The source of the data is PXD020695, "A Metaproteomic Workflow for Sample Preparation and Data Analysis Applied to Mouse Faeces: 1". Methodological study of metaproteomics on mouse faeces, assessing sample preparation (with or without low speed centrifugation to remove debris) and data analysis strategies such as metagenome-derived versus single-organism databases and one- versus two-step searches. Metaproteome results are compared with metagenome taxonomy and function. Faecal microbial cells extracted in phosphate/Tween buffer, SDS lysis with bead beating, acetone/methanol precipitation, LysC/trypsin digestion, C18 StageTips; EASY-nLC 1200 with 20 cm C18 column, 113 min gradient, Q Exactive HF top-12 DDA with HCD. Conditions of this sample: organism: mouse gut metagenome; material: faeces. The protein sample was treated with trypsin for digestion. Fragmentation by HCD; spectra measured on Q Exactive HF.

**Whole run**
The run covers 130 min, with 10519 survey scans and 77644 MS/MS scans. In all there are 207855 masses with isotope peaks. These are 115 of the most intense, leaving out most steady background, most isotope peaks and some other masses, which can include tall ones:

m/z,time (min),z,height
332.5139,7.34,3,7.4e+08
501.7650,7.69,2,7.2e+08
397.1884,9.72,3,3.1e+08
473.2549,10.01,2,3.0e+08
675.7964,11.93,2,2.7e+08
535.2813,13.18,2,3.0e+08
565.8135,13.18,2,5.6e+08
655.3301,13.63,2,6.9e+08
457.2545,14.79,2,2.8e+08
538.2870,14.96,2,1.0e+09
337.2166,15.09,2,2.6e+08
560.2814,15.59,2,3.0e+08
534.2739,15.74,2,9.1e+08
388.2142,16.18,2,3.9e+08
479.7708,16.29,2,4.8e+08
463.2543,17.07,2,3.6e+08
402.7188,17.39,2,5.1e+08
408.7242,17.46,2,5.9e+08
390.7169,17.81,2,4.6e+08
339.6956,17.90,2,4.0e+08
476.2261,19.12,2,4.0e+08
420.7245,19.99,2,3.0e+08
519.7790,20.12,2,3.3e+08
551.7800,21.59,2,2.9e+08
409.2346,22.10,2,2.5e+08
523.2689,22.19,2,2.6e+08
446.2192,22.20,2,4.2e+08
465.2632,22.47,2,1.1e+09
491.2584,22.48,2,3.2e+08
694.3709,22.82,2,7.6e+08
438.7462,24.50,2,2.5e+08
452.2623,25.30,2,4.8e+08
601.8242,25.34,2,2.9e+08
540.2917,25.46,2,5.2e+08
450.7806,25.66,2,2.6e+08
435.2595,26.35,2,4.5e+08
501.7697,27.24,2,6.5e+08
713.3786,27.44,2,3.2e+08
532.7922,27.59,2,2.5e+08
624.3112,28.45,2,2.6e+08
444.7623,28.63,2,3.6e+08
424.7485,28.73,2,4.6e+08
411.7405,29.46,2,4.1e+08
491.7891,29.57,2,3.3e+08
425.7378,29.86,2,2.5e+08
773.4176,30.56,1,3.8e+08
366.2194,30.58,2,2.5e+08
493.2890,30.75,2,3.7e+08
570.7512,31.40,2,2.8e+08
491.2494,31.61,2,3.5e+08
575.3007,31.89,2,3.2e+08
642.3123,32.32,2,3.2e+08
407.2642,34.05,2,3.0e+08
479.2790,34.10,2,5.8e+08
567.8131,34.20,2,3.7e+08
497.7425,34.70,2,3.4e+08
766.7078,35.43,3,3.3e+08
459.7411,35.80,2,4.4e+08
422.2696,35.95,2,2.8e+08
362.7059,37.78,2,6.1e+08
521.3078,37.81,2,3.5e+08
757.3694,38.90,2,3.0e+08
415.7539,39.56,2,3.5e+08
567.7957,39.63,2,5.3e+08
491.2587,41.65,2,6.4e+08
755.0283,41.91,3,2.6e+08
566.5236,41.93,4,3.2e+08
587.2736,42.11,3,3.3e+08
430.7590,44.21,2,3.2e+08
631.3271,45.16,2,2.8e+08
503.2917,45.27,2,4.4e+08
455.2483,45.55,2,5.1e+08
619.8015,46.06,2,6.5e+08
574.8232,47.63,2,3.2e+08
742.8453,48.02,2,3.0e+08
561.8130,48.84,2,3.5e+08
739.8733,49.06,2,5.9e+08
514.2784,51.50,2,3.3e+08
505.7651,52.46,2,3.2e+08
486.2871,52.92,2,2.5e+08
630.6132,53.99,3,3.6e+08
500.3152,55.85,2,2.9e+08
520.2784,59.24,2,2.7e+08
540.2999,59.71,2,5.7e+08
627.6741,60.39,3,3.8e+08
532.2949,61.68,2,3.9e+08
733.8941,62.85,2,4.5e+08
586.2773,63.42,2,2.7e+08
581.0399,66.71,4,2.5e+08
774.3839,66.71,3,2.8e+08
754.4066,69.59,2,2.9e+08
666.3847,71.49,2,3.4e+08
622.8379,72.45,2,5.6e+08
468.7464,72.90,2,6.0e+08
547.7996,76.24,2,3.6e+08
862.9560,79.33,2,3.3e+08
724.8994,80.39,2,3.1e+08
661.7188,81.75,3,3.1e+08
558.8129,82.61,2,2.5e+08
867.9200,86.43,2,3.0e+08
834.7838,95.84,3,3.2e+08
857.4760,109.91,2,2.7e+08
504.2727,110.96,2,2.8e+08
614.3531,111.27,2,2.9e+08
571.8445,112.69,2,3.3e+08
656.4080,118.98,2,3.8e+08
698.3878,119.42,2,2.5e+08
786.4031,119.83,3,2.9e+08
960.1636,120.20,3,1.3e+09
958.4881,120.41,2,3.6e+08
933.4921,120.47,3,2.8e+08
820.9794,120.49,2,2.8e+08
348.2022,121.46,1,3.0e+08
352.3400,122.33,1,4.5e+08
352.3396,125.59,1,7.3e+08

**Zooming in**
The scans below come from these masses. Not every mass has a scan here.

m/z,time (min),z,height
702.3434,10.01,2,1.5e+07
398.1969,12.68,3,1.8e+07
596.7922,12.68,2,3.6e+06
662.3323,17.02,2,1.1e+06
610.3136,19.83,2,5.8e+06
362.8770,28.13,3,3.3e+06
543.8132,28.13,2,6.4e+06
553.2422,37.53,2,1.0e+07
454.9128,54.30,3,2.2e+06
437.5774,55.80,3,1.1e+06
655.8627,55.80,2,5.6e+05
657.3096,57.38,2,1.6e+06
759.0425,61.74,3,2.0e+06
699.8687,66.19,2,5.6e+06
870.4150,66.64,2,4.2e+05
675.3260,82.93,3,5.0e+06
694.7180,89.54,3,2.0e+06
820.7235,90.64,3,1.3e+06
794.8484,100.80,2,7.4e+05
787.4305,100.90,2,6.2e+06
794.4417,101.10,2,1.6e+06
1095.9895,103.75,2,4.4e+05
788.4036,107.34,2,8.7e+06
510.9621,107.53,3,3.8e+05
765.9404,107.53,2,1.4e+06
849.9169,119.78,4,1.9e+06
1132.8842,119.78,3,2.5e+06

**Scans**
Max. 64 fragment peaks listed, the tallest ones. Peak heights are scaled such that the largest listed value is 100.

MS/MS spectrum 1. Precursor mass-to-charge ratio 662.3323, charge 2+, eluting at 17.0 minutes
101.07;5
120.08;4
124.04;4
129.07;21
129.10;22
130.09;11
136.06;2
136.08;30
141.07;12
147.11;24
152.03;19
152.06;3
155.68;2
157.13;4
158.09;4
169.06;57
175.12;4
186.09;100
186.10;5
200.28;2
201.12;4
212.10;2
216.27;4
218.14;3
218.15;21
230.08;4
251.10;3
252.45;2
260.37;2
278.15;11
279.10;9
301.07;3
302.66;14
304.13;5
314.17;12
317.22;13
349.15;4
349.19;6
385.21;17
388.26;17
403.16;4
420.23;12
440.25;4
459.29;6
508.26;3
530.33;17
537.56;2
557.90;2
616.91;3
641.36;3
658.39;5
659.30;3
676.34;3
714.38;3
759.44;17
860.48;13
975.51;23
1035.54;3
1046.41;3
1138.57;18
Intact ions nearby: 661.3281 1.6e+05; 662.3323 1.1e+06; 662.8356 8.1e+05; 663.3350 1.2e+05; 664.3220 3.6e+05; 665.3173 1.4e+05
Ion assignments:
101.07 → imm(Q)
129.10 → y1-H2O
130.09 → y1-NH3
136.08 → imm(Y)
147.11 → y1
158.09 → a2
169.06 → b2-NH3
186.09 → b2
201.12 → y2-NH3
218.15 → y2
251.10 → int YD-CO
279.10 → int YD
317.22 → y3
349.15 → b3
388.26 → y4
459.29 → y5
530.33 → y6
641.36 → y7-NH3
658.39 → y7
759.44 → y8
860.48 → y9
975.51 → y10
1138.57 → y11
Best match: GQYDTTQAAAVAK (0.99)

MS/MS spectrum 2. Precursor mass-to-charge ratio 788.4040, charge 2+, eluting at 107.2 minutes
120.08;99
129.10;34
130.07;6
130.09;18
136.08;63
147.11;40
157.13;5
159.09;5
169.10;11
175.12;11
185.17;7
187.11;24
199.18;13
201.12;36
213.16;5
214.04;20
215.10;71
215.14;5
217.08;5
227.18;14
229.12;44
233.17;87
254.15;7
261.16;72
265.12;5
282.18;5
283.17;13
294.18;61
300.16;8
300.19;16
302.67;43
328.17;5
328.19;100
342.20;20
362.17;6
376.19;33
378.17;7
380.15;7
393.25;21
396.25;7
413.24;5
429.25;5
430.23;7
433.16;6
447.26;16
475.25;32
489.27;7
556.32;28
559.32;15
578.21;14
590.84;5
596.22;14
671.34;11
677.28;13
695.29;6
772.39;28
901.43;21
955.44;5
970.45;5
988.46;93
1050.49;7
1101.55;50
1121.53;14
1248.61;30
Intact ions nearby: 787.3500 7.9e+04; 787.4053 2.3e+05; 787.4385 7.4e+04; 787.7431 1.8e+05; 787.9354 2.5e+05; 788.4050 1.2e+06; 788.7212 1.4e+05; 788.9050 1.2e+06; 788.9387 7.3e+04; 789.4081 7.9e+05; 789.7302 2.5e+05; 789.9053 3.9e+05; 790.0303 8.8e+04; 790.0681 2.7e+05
Ion assignments:
120.08 → imm(F)
129.10 → y1-H2O
130.09 → y1-NH3
136.08 → imm(Y)
147.11 → y1
187.11 → a2
201.12 → int LS
215.10 → b2
217.08 → int SE
229.12 → int DL
233.17 → int LF-CO
261.16 → int LF
294.18 → y2
300.19 → a3
328.19 → b3
376.19 → int DLF
378.17 → int DYV
380.15 → int TDY
393.25 → y3
433.16 → int SETD
447.26 → a4
475.25 → b4
489.27 → int DLFL
556.32 → y4
671.34 → y5
772.39 → y6
901.43 → y7
970.45 → y8-H2O
988.46 → y8
1101.55 → y9
1248.61 → y10
Best match: VDLFLSETDYVFK (0.99)

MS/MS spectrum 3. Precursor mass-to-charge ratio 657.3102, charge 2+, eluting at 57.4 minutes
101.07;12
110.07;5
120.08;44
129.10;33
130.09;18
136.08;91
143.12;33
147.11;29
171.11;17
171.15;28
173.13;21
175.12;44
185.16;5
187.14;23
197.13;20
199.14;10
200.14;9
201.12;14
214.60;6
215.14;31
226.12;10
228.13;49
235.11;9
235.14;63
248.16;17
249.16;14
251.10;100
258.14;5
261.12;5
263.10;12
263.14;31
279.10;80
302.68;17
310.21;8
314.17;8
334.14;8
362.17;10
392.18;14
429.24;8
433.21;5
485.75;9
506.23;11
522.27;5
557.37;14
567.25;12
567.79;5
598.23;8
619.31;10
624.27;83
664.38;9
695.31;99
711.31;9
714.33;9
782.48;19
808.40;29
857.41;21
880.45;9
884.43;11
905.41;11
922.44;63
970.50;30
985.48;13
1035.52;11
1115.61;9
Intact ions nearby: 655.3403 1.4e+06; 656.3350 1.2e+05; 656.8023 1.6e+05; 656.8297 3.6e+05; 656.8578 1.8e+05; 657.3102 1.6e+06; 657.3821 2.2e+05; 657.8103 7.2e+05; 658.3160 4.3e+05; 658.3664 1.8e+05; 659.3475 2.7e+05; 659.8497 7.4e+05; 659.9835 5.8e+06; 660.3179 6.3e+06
Ion assignments:
136.08 → imm(Y)
175.12 → y1
200.14 → int IN-CO
228.13 → int IN
251.10 → a2
279.10 → b2
392.18 → b3
506.23 → b4
567.25 → y5
619.31 → b5
624.27 → y6
695.31 → y7
808.40 → y8
905.41 → y9-NH3
922.44 → y9
1035.52 → y10
Best match: DYINLAGGYGDR (0.99)

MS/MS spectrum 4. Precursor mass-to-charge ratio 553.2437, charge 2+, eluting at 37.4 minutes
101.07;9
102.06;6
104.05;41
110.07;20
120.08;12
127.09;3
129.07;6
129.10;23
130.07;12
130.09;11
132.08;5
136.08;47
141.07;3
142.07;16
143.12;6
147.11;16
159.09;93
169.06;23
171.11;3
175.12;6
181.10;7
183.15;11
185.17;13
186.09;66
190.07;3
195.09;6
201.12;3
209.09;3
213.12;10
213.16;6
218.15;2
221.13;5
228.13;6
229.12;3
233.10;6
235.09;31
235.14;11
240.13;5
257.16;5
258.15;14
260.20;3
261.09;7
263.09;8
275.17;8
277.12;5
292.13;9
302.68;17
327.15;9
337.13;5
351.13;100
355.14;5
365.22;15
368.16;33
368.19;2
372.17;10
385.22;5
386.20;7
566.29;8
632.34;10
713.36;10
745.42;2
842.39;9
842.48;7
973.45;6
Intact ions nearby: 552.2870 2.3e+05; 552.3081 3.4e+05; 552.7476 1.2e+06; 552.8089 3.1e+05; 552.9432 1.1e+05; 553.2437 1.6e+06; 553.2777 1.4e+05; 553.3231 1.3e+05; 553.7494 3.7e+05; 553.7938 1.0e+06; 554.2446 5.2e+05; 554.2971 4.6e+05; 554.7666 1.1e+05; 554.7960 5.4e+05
Ion assignments:
101.07 → imm(Q)
102.06 → imm(E)
104.05 → imm(M)
120.08 → imm(F)
129.10 → y1-H2O
130.09 → y1-NH3
136.08 → imm(Y)
147.11 → y1
235.09 → a2
257.16 → y2-H2O
258.15 → y2-NH3
263.09 → b2
275.17 → y2
385.22 → y3-H2O
386.20 → y3-NH3
566.29 → y4
713.36 → y5
973.45 → y7
Best match: MMEFYQQK isolated at M+1 (0.90)

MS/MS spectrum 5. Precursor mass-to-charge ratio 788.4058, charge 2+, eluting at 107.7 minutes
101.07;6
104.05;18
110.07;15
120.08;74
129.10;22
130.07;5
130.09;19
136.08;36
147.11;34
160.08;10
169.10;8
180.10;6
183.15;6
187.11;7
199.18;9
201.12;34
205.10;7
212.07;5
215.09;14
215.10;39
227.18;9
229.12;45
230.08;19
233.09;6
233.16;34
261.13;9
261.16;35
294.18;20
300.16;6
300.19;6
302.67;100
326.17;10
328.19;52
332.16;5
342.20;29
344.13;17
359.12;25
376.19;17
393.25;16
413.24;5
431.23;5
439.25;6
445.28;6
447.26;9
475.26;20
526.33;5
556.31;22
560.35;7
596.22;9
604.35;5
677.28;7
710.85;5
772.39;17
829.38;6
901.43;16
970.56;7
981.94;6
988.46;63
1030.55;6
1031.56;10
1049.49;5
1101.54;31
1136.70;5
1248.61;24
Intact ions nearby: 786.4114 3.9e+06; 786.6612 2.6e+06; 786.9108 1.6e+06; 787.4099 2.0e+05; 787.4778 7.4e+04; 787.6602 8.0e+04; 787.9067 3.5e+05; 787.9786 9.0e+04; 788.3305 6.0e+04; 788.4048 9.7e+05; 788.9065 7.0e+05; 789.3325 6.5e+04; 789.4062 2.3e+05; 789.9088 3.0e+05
Same precursor as scan 2. Shared peaks include that scan's y2, y3, y4, y6, y7, y8, y9 and y10.
Ion assignments:
120.08 → imm(F)
129.10 → y1-H2O
130.09 → y1-NH3
136.08 → imm(Y)
147.11 → y1
187.11 → a2
201.12 → int LS
215.10 → b2
229.12 → int DL
233.16 → int LF-CO
261.16 → int LF
294.18 → y2
300.19 → a3
328.19 → b3
376.19 → int DLF
393.25 → y3
447.26 → a4
475.26 → b4
556.31 → y4
772.39 → y6
901.43 → y7
988.46 → y8
1101.54 → y9
1248.61 → y10
Best match: VDLFLSETDYVFK (0.99)

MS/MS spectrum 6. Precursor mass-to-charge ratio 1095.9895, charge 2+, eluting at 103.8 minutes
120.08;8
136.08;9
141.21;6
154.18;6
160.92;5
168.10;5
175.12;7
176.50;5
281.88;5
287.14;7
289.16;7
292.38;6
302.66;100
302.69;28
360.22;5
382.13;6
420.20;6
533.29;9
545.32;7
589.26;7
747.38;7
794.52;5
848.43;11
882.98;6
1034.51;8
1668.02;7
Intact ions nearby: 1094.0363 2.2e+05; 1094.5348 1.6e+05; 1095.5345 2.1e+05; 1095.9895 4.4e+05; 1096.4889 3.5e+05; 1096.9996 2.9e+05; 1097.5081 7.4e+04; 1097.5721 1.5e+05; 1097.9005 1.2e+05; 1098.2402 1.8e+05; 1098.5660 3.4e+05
Ion assignments:
136.08 → imm(Y)
175.12 → y1
287.14 → int ASGA
289.16 → y2
420.20 → y3
533.29 → y4
747.38 → y6
848.43 → y7
1034.51 → y8
Best match: IASGASDYDYNWTDVLMNR (0.90)

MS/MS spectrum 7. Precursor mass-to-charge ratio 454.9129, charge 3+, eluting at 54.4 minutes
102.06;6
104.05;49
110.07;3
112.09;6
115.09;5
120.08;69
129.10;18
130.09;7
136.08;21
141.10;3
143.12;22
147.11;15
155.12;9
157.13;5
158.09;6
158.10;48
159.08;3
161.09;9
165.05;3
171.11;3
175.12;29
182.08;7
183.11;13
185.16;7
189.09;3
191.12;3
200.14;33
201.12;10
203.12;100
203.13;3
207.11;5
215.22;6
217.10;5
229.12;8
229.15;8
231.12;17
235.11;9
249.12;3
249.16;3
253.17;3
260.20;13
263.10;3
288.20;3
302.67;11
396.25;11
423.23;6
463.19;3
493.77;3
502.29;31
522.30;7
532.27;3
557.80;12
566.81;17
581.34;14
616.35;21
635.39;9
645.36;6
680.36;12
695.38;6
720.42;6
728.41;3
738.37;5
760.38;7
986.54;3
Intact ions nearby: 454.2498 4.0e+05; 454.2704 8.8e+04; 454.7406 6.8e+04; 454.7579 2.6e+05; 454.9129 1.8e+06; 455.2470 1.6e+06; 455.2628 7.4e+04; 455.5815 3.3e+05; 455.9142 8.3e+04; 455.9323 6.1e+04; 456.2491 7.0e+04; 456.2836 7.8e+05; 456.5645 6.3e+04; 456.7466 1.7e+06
Ion assignments:
102.06 → imm(E)
104.05 → imm(M)
112.09 → imm(R-NH3)
120.08 → imm(F)
158.09 → y1-NH3
175.12 → y1
183.11 → int VT-H2O
201.12 → int VT
203.12 → a2
229.12 → int VE
231.12 → b2
249.12 → int TF
396.25 → y6++
423.23 → y3
493.77 → y8-NH3++
502.29 → y8++
522.30 → y4
557.80 → y9-H2O++
566.81 → y9++
581.34 → int PDRIV
616.35 → y10++
635.39 → y5
986.54 → y8-NH3
Best match: MVEPDRIVTFR (0.99)

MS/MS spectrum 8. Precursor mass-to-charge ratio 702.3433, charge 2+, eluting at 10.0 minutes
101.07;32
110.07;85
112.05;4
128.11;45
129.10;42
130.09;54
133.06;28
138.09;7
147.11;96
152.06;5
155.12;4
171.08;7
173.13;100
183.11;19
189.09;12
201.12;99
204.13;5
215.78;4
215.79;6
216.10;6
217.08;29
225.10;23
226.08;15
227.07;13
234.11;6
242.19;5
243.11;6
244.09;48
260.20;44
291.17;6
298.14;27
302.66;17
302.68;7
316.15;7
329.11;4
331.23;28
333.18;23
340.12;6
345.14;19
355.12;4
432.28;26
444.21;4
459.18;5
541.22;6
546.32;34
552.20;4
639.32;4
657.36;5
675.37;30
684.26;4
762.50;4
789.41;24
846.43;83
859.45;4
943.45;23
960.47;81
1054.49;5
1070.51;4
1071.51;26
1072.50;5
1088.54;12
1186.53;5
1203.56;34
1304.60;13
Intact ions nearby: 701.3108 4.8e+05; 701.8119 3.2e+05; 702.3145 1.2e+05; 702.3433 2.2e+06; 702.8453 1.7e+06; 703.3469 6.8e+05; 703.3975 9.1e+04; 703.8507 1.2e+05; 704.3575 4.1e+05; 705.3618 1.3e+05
Ion assignments:
101.07 → imm(Q)
129.10 → y1-H2O
130.09 → y1-NH3
147.11 → y1
173.13 → a2
183.11 → b2-H2O
189.09 → int TD-CO
201.12 → b2
216.10 → int NT
217.08 → int TD
242.19 → y2-H2O
243.11 → int QN
244.09 → int DQ
260.20 → y2
298.14 → b3-H2O
316.15 → b3
331.23 → y3
345.14 → int TDQ
432.28 → y4
444.21 → b4
459.18 → int TDQN
541.22 → b5-NH3
546.32 → y5
657.36 → y6-H2O
675.37 → y6
789.41 → y7
846.43 → y8
943.45 → y9-NH3
960.47 → y9
1070.51 → y10-H2O
1071.51 → y10-NH3
1088.54 → y10
1186.53 → y11-NH3
1203.56 → y11
1304.60 → y12
Best match: VTDQNGNENTALK (0.99)

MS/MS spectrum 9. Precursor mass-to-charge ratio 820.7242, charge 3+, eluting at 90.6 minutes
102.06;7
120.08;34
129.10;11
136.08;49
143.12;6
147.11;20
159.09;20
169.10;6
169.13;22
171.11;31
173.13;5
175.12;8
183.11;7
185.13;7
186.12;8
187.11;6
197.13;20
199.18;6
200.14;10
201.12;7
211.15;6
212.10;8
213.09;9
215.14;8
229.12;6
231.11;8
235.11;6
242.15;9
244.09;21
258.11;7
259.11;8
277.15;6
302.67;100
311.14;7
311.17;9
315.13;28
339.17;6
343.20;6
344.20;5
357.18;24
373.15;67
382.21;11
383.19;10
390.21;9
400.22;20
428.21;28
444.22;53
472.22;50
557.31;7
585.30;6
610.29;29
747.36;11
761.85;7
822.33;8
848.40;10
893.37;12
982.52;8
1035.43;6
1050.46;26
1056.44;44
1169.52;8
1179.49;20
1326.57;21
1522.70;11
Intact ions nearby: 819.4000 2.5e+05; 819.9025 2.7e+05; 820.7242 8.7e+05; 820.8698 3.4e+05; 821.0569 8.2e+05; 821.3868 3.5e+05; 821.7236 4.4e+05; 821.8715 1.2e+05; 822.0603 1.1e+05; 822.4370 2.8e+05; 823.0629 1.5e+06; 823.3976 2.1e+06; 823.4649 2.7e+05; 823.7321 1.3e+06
Ion assignments:
102.06 → imm(E)
120.08 → imm(F)
136.08 → imm(Y)
143.12 → a2
171.11 → b2
175.12 → y1
242.15 → b3
244.09 → int GAD
258.11 → int ADA
315.13 → int GADA
339.17 → b4-H2O
344.20 → int PVF
357.18 → b4
390.21 → y3
400.22 → a5
428.21 → b5
610.29 → y5
747.36 → y6
761.85 → y13++
848.40 → y7
1050.46 → y9
1179.49 → y10
1326.57 → y11
1522.70 → y13
Best match: LGADAIYFSPVFESDTHGYNTR (0.99)

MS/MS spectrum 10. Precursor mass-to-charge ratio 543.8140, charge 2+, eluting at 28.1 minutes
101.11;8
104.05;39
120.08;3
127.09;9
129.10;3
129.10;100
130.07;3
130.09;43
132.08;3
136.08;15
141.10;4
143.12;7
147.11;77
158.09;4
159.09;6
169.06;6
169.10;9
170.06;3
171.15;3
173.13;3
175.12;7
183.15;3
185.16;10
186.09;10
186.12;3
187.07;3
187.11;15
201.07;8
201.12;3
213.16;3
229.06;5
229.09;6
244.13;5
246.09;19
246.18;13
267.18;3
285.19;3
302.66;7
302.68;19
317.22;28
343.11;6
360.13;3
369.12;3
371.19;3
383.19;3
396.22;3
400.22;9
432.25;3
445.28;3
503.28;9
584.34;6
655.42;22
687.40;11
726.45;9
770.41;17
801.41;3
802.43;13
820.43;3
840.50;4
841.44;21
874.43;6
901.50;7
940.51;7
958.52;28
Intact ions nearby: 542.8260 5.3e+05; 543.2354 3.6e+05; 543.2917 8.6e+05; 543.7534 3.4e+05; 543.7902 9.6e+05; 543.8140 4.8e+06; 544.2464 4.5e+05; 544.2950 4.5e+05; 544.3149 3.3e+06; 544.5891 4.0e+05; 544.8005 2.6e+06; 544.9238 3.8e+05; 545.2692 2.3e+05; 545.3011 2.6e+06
Ion assignments:
101.11 → a1
129.10 → y1-H2O
130.09 → y1-NH3
147.11 → y1
169.10 → b2-NH3
186.12 → b2
187.07 → int DA
246.18 → y2
267.18 → b3-H2O
285.19 → b3
317.22 → y3
371.19 → int DALA
383.19 → b4-NH3
400.22 → b4
432.25 → y4
503.28 → y5
584.34 → b6
687.40 → y7
770.41 → b8
802.43 → y8
841.44 → b9
901.50 → y9
940.51 → b10
958.52 → y10
Best match: KGVDALADAVK (0.99)

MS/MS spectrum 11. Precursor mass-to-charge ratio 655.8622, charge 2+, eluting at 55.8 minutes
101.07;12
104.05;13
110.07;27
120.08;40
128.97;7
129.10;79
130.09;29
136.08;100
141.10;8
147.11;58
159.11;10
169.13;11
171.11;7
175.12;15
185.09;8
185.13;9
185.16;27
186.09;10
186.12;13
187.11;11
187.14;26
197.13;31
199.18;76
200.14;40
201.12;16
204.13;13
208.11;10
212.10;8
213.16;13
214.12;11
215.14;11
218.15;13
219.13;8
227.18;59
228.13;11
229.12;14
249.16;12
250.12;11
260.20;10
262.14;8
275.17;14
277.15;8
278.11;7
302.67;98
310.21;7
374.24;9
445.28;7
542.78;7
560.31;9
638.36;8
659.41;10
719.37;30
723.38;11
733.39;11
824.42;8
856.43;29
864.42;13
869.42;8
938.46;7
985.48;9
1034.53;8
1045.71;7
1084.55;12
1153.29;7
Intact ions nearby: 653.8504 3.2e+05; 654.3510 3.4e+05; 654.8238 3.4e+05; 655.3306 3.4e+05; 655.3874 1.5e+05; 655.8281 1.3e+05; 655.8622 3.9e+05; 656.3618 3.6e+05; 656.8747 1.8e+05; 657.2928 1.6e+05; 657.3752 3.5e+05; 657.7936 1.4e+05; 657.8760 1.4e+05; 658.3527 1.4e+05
Ion assignments:
104.05 → imm(M)
110.07 → imm(H)
129.10 → y1-H2O
130.09 → y1-NH3
147.11 → y1
199.18 → a2
227.18 → b2
260.20 → y2
374.24 → y3
542.78 → y9++
719.37 → y6
723.38 → b6
856.43 → y7
985.48 → y8
1084.55 → y9
Best match: IIVEHMVDNLK (0.98)

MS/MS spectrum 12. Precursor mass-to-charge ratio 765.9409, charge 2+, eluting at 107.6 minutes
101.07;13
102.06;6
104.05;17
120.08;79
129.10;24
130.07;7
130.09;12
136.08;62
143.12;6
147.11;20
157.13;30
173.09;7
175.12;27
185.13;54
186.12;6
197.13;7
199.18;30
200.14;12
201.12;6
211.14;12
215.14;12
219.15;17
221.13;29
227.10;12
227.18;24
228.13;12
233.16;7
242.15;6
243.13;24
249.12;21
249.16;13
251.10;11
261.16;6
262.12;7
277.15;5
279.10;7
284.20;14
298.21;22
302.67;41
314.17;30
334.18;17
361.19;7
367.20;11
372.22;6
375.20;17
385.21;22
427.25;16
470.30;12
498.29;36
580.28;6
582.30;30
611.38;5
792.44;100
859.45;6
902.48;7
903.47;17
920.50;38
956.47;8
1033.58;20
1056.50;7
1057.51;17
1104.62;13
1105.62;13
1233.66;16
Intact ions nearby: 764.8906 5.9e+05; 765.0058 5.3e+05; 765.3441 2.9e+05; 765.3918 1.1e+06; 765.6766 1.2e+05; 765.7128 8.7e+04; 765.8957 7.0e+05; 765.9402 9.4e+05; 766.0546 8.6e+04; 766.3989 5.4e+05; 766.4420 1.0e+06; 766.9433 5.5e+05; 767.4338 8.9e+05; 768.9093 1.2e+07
Ion assignments:
101.07 → imm(Q)
102.06 → imm(E)
120.08 → imm(F)
136.08 → imm(Y)
157.13 → a2
175.12 → y1
185.13 → b2
199.18 → int LI-CO
211.14 → int PL
215.14 → int IE-CO
227.18 → int LI
242.15 → int IQ
243.13 → int IE
298.21 → b3
314.17 → int IEA
427.25 → b4
470.30 → a5
498.29 → b5
582.30 → y4
611.38 → b6
792.44 → y6
903.47 → y7-NH3
920.50 → y7
1033.58 → y8
1104.62 → y9
1105.62 → y9 isotope
1233.66 → y10
Best match: ALIEAIQPLPFYR (0.99)

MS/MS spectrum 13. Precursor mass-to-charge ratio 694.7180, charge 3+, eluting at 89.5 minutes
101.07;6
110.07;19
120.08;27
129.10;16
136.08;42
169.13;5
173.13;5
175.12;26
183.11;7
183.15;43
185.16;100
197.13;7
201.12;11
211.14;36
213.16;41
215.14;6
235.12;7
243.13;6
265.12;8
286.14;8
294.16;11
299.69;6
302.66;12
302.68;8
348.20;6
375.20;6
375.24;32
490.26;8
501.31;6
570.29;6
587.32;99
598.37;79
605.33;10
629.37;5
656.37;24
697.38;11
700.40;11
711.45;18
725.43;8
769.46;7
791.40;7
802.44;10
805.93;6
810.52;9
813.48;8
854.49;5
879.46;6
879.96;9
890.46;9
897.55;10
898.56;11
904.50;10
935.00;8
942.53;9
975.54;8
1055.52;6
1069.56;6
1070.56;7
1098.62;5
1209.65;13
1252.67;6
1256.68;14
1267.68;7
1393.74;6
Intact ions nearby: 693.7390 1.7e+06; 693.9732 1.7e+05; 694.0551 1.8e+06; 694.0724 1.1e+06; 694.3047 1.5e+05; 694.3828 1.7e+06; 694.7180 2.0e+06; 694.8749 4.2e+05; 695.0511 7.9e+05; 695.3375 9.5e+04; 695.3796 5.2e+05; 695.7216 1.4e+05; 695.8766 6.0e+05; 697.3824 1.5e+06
Ion assignments:
110.07 → imm(H)
136.08 → imm(Y)
173.13 → int SL-CO
175.12 → y1
183.11 → int SL-H2O
183.15 → int PI-CO
185.16 → a2
201.12 → int SL
211.14 → int PI
213.16 → b2
215.14 → int EL-CO
243.13 → int EL
265.12 → int YT
286.14 → int GVE
294.16 → y5++
348.20 → int PIH
375.24 → y3
490.26 → y4
570.29 → y5-NH3
587.32 → y5
697.38 → y13++
700.40 → y6
802.44 → y15++
813.48 → y7
942.53 → y8
1098.62 → y10
1256.68 → y12
1267.68 → b12
1393.74 → y13
Best match: IVYTPIHGTGVELIPDSLR isolated at M+2 (0.90)

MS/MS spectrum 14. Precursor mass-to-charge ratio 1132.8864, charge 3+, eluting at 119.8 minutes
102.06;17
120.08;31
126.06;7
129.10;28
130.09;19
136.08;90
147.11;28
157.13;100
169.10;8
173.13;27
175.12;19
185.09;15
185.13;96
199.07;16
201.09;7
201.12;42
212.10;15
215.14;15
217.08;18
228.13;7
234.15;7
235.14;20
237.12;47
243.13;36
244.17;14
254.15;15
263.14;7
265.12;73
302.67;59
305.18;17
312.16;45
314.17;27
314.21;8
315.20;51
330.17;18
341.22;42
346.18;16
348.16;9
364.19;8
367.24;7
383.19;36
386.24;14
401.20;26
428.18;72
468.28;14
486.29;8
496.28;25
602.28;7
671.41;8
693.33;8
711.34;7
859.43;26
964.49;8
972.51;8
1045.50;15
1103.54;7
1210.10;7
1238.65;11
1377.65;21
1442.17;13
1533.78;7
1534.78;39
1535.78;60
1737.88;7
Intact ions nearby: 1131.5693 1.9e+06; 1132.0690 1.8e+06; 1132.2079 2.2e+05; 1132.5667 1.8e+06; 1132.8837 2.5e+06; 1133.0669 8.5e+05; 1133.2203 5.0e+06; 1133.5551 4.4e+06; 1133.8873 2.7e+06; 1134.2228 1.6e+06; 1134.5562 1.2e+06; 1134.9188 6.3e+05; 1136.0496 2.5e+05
Ion assignments:
102.06 → imm(E)
129.10 → y1-H2O
130.09 → y1-NH3
136.08 → imm(Y)
147.11 → y1
157.13 → a2
169.10 → int AP
185.13 → b2
199.07 → int ES-H2O
201.12 → y2-NH3
215.14 → int LE-CO
217.08 → int ES
243.13 → int LE
312.16 → int LES-H2O
314.17 → b3
315.20 → y3
330.17 → int LES
383.19 → b4-H2O
386.24 → y4
401.20 → b4
496.28 → b5-H2O
859.43 → y9
972.51 → y10
1103.54 → y11
1210.10 → y24++
1377.65 → y27++
1442.17 → y28++
Best match: ALESLEGDYSELYGALHGSTSLMLSNTGNAPAK (0.90)

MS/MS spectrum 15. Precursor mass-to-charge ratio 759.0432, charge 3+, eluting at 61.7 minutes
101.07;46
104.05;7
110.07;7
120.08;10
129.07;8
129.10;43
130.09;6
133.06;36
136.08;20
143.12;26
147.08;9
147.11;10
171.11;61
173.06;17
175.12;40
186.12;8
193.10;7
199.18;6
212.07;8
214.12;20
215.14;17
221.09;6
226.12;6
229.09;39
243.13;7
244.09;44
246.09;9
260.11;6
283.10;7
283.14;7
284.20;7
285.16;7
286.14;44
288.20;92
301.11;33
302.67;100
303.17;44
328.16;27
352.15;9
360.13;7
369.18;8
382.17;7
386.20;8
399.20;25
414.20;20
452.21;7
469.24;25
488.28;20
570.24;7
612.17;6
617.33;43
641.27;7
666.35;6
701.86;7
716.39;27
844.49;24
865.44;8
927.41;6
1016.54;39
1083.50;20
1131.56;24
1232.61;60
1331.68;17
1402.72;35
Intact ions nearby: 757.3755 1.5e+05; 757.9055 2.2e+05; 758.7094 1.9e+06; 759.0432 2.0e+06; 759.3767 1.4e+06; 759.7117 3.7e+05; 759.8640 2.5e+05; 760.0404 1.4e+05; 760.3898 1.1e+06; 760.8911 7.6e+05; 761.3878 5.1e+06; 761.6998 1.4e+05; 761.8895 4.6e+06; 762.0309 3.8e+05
Ion assignments:
101.07 → imm(Q)
104.05 → imm(M)
143.12 → a2
171.11 → b2
173.06 → int GD
175.12 → y1
186.12 → int NV-CO
214.12 → int NV
215.14 → int EI-CO
229.09 → int NN
243.13 → int EI
244.09 → int DQ
246.09 → int MN
260.11 → int QM
285.16 → int NVA
286.14 → b3
288.20 → y2
301.11 → int GDQ
328.16 → int NNV
360.13 → int MNN
386.20 → a4
399.20 → int NNVA
414.20 → b4
488.28 → y4
617.33 → y5
641.27 → b6-H2O
666.35 → y12++
701.86 → y13++
716.39 → y6
844.49 → y7
865.44 → y16++
1016.54 → y9
1131.56 → y10
1232.61 → y11
1331.68 → y12
1402.72 → y13
Best match: LGDQMNNVAVTDGDKVEAEIR isolated at M+1 (0.99)

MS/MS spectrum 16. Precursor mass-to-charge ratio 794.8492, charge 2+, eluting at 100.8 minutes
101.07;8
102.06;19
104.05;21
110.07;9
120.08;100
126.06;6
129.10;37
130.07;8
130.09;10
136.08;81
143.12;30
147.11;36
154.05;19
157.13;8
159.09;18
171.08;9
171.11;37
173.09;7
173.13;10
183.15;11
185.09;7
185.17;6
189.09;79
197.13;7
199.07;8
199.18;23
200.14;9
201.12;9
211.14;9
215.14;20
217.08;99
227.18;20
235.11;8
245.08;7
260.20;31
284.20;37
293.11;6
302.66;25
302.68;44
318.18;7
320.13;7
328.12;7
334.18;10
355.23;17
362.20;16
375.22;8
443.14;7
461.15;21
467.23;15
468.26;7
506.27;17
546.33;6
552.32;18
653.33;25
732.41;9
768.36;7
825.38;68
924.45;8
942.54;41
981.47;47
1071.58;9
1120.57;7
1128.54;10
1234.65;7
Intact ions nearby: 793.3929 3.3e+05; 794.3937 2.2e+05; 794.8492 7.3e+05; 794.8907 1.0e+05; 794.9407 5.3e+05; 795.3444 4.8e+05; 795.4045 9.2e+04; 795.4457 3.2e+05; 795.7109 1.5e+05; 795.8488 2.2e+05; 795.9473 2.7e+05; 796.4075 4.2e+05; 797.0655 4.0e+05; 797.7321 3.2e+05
Ion assignments:
102.06 → imm(E)
104.05 → imm(M)
120.08 → imm(F)
129.10 → y1-H2O
130.09 → y1-NH3
147.11 → y1
189.09 → a2
199.07 → b2-H2O
217.08 → b2
245.08 → int ED
260.20 → y2
320.13 → int DFG
328.12 → b3-H2O
375.22 → y3
443.14 → b4-H2O
461.15 → b4
506.27 → y4
653.33 → y5
768.36 → y6
825.38 → y7
924.45 → y8
981.47 → y9
1128.54 → y10
Best match: SEEDFGVGDFMDLK (0.99)

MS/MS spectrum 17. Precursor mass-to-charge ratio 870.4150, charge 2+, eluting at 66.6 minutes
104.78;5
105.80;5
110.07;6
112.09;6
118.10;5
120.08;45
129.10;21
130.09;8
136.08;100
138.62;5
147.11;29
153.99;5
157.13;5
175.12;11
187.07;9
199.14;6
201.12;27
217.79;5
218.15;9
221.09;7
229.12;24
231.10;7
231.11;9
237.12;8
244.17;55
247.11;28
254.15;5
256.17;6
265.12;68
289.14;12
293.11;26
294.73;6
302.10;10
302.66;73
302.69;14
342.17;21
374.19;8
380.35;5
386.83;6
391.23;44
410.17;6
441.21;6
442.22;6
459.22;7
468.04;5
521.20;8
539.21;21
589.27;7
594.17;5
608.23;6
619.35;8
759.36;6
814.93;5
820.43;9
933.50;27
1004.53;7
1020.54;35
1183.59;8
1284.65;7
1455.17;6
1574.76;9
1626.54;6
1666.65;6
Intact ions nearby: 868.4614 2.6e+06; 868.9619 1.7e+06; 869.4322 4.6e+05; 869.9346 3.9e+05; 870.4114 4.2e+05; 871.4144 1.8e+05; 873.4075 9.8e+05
Ion assignments: no assignments
Best match: none found

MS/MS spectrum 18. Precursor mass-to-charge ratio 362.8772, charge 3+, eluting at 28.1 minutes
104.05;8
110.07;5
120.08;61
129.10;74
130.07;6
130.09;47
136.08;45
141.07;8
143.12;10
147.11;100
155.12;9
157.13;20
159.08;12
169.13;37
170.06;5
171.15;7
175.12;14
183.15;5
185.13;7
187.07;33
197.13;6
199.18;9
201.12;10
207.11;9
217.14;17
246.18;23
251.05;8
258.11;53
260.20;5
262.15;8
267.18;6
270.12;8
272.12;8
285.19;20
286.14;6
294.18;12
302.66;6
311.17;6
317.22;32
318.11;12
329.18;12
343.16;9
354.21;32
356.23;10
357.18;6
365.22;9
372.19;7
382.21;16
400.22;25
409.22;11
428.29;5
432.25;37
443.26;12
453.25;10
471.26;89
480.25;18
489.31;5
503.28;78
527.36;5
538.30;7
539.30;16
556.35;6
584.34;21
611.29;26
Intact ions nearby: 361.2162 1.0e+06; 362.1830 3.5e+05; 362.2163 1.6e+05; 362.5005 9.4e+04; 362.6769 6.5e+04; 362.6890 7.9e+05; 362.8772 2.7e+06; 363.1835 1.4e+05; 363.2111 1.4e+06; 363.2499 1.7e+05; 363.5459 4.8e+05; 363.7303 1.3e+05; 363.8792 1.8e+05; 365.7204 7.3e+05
The same neutral mass as scan 10, in a different charge state and at about the same time. The peaks in common include scan 10's b3, b4, b6, y1, y2, y3, y4 and y5.
Ion assignments:
129.10 → y1-H2O
130.09 → y1-NH3
147.11 → y1
157.13 → int AL-CO
159.08 → int DA-CO
185.13 → int AL
187.07 → int DA
246.18 → y2
258.11 → int ADA
267.18 → b3-H2O
272.12 → int GVD
285.19 → b3
286.14 → int VDA
317.22 → y3
343.16 → int GVDA
357.18 → int ADAV
382.21 → b4-H2O
400.22 → b4
432.25 → y4
443.26 → a5
453.25 → b5-H2O
471.26 → b5
503.28 → y5
556.35 → a6
584.34 → b6
Best match: KGVDALADAVK (0.99)

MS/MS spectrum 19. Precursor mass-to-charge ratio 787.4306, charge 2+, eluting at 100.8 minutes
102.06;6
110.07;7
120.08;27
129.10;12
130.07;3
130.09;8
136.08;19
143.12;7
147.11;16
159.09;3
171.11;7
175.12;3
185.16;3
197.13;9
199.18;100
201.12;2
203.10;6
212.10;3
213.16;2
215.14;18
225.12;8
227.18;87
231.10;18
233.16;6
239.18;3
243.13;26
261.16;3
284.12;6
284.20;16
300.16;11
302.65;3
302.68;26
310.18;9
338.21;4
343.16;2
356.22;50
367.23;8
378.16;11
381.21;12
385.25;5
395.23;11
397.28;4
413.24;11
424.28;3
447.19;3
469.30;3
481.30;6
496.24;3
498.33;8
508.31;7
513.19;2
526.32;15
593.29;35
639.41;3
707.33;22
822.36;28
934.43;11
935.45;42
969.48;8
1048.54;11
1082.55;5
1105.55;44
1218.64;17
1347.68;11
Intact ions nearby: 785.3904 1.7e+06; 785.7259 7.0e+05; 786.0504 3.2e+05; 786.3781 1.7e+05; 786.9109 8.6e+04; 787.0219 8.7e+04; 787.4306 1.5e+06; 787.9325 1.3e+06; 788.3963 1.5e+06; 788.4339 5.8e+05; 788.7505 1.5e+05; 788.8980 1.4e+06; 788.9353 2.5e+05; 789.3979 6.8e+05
Ion assignments:
102.06 → imm(E)
129.10 → y1-H2O
130.09 → y1-NH3
136.08 → imm(Y)
143.12 → int LG-CO
147.11 → y1
171.11 → int LG
199.18 → a2
212.10 → int NP
215.14 → int LE-CO
225.12 → int LE-H2O
227.18 → b2
243.13 → int LE
284.12 → int PDA
284.20 → int LGL
300.16 → int ELG
310.18 → y2
338.21 → b3-H2O
343.16 → int LDN
356.22 → b3
381.21 → y3
397.28 → int LGLL
413.24 → int LELG
447.19 → int PDAY
469.30 → b4
496.24 → y4
498.33 → a5
508.31 → b5-H2O
526.32 → b5
593.29 → y5
639.41 → b6
707.33 → y6
822.36 → y7
935.45 → y8
1048.54 → y9
1105.55 → y10
1218.64 → y11
1347.68 → y12
Best match: LLELGLLDNPDAYK (0.99)

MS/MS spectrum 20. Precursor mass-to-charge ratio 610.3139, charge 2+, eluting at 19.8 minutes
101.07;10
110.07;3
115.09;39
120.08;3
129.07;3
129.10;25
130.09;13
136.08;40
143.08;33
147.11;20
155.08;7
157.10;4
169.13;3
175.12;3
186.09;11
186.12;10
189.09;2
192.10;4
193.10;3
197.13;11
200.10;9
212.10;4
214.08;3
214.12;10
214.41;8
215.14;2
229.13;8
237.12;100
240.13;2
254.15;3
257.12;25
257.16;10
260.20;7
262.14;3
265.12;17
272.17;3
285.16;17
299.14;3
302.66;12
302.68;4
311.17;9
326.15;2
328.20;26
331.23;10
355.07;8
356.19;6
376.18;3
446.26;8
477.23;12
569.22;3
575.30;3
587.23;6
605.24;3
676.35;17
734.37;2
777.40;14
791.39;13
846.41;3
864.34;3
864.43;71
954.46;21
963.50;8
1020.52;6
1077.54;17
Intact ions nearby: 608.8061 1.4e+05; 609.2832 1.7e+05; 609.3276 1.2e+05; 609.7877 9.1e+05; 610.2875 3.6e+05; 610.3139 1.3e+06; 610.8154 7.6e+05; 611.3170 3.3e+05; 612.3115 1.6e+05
Ion assignments:
115.09 → a2
129.10 → y1-H2O
130.09 → y1-NH3
143.08 → b2
147.11 → y1
186.09 → int AGG
200.10 → b3
214.12 → int GGV
229.13 → a4
257.12 → b4
260.20 → y2
285.16 → int AGGV
328.20 → a5
331.23 → y3
356.19 → b5
446.26 → y4
575.30 → y5
676.35 → y6
777.40 → y7
846.41 → y8-H2O
864.43 → y8
963.50 → y9
1020.52 → y10
1077.54 → y11
Best match: AAGGVSTTEDALK (0.99)

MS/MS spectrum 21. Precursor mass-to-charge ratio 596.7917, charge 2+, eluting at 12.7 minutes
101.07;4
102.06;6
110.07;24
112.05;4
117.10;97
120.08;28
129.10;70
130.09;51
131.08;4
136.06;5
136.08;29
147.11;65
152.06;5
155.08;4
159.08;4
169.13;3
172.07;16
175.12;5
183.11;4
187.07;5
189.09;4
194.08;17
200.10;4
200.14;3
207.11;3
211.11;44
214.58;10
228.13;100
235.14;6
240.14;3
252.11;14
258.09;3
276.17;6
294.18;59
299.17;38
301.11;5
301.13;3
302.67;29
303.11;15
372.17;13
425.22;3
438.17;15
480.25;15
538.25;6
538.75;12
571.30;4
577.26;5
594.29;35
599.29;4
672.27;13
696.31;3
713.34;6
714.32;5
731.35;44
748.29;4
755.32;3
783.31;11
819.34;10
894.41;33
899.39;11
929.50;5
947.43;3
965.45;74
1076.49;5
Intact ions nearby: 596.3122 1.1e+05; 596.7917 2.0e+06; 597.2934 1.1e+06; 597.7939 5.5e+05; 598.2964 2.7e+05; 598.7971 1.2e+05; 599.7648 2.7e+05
Ion assignments:
102.06 → imm(E)
110.07 → imm(H)
120.08 → imm(F)
129.10 → y1-H2O
130.09 → y1-NH3
136.08 → imm(Y)
147.11 → y1
159.08 → int GE-CO
172.07 → int NG
187.07 → int GE
200.14 → a2
211.11 → b2-NH3
228.13 → b2
252.11 → int HN
276.17 → y2-H2O
294.18 → y2
299.17 → b3
301.11 → int NGE
301.13 → int YH
372.17 → int AYH
438.17 → int HNGE
480.25 → y4
571.30 → a5
577.26 → y5-NH3
594.29 → y5
599.29 → b5
696.31 → b6-NH3
713.34 → b6
714.32 → y6-NH3
731.35 → y6
894.41 → y7
899.39 → b8
947.43 → y8-H2O
965.45 → y8
Best match: LNAYHNGEFK (0.99)

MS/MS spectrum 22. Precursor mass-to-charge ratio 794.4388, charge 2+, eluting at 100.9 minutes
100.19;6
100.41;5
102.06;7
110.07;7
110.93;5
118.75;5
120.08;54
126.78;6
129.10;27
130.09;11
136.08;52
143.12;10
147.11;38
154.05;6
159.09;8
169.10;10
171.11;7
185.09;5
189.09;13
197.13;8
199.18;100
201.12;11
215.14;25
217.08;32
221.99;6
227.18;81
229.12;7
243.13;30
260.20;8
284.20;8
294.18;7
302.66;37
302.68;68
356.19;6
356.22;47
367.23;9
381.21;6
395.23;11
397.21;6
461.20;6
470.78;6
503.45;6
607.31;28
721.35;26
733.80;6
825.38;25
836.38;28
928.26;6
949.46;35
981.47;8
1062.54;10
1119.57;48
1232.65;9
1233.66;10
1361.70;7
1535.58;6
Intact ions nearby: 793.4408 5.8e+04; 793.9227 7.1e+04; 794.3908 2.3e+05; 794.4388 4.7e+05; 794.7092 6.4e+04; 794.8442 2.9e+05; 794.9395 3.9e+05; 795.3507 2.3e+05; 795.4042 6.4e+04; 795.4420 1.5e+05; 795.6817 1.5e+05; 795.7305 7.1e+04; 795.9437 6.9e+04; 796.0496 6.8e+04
Ion assignments: no assignments
Best match: no peptide assigned

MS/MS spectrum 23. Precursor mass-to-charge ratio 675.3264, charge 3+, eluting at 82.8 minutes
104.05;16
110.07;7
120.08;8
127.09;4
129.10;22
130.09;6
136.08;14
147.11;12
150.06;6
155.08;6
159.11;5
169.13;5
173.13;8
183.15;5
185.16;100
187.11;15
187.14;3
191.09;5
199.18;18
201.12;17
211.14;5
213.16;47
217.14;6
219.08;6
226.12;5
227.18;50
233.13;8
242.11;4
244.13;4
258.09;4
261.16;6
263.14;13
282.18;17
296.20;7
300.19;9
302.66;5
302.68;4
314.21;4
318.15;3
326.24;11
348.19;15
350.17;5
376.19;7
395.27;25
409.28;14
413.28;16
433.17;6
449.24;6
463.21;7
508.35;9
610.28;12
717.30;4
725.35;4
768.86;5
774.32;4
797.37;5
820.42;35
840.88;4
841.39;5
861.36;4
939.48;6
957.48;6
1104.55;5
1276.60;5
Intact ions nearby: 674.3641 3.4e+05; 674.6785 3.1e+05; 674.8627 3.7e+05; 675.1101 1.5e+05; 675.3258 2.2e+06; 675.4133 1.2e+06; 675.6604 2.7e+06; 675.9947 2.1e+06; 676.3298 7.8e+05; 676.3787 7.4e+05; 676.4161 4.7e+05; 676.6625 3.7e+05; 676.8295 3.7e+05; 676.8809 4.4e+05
Ion assignments:
104.05 → imm(M)
110.07 → imm(H)
120.08 → imm(F)
127.09 → int GP-CO
129.10 → y1-H2O
130.09 → y1-NH3
136.08 → imm(Y)
147.11 → y1
155.08 → int GP
183.15 → int PI-CO
185.16 → a2
191.09 → int MS-CO
211.14 → int PI
213.16 → b2
219.08 → int MS
242.11 → int SGP
244.13 → y2-NH3
261.16 → y2
318.15 → int GPY
348.19 → y3
376.19 → int IFD
433.17 → int PYGD
463.21 → y4
610.28 → y5
717.30 → int PYGDFH
768.86 → y13++
797.37 → y14++
820.42 → y7
840.88 → y15++
841.39 → y15++ isotope
939.48 → y8-H2O
957.48 → y8
1104.55 → y9
1276.60 → y11
Best match: VIMSGPYGDFHPIFDSNK (0.99)

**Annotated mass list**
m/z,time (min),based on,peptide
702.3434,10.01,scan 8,VTDQNGNENTALK
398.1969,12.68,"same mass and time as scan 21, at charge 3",LNAYHNGEFK
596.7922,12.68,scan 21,LNAYHNGEFK
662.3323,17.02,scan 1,GQYDTTQAAAVAK
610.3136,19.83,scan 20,AAGGVSTTEDALK
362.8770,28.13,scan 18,KGVDALADAVK
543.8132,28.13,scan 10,KGVDALADAVK
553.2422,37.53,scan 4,MMEFYQQK isolated at M+1
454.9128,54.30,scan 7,MVEPDRIVTFR
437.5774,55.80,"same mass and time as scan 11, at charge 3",IIVEHMVDNLK
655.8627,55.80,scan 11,IIVEHMVDNLK
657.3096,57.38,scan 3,DYINLAGGYGDR
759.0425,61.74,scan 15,LGDQMNNVAVTDGDKVEAEIR isolated at M+1
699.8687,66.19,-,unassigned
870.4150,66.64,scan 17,unassigned
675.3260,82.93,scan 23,VIMSGPYGDFHPIFDSNK
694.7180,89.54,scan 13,IVYTPIHGTGVELIPDSLR isolated at M+2
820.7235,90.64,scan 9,LGADAIYFSPVFESDTHGYNTR
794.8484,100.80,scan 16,SEEDFGVGDFMDLK
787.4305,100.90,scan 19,LLELGLLDNPDAYK
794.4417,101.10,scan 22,unassigned
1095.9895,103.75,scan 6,IASGASDYDYNWTDVLMNR
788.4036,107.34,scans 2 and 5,VDLFLSETDYVFK
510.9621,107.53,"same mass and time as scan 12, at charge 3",ALIEAIQPLPFYR
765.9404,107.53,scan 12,ALIEAIQPLPFYR
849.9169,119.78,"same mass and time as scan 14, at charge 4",ALESLEGDYSELYGALHGSTSLMLSNTGNAPAK
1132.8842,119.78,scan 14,ALESLEGDYSELYGALHGSTSLMLSNTGNAPAK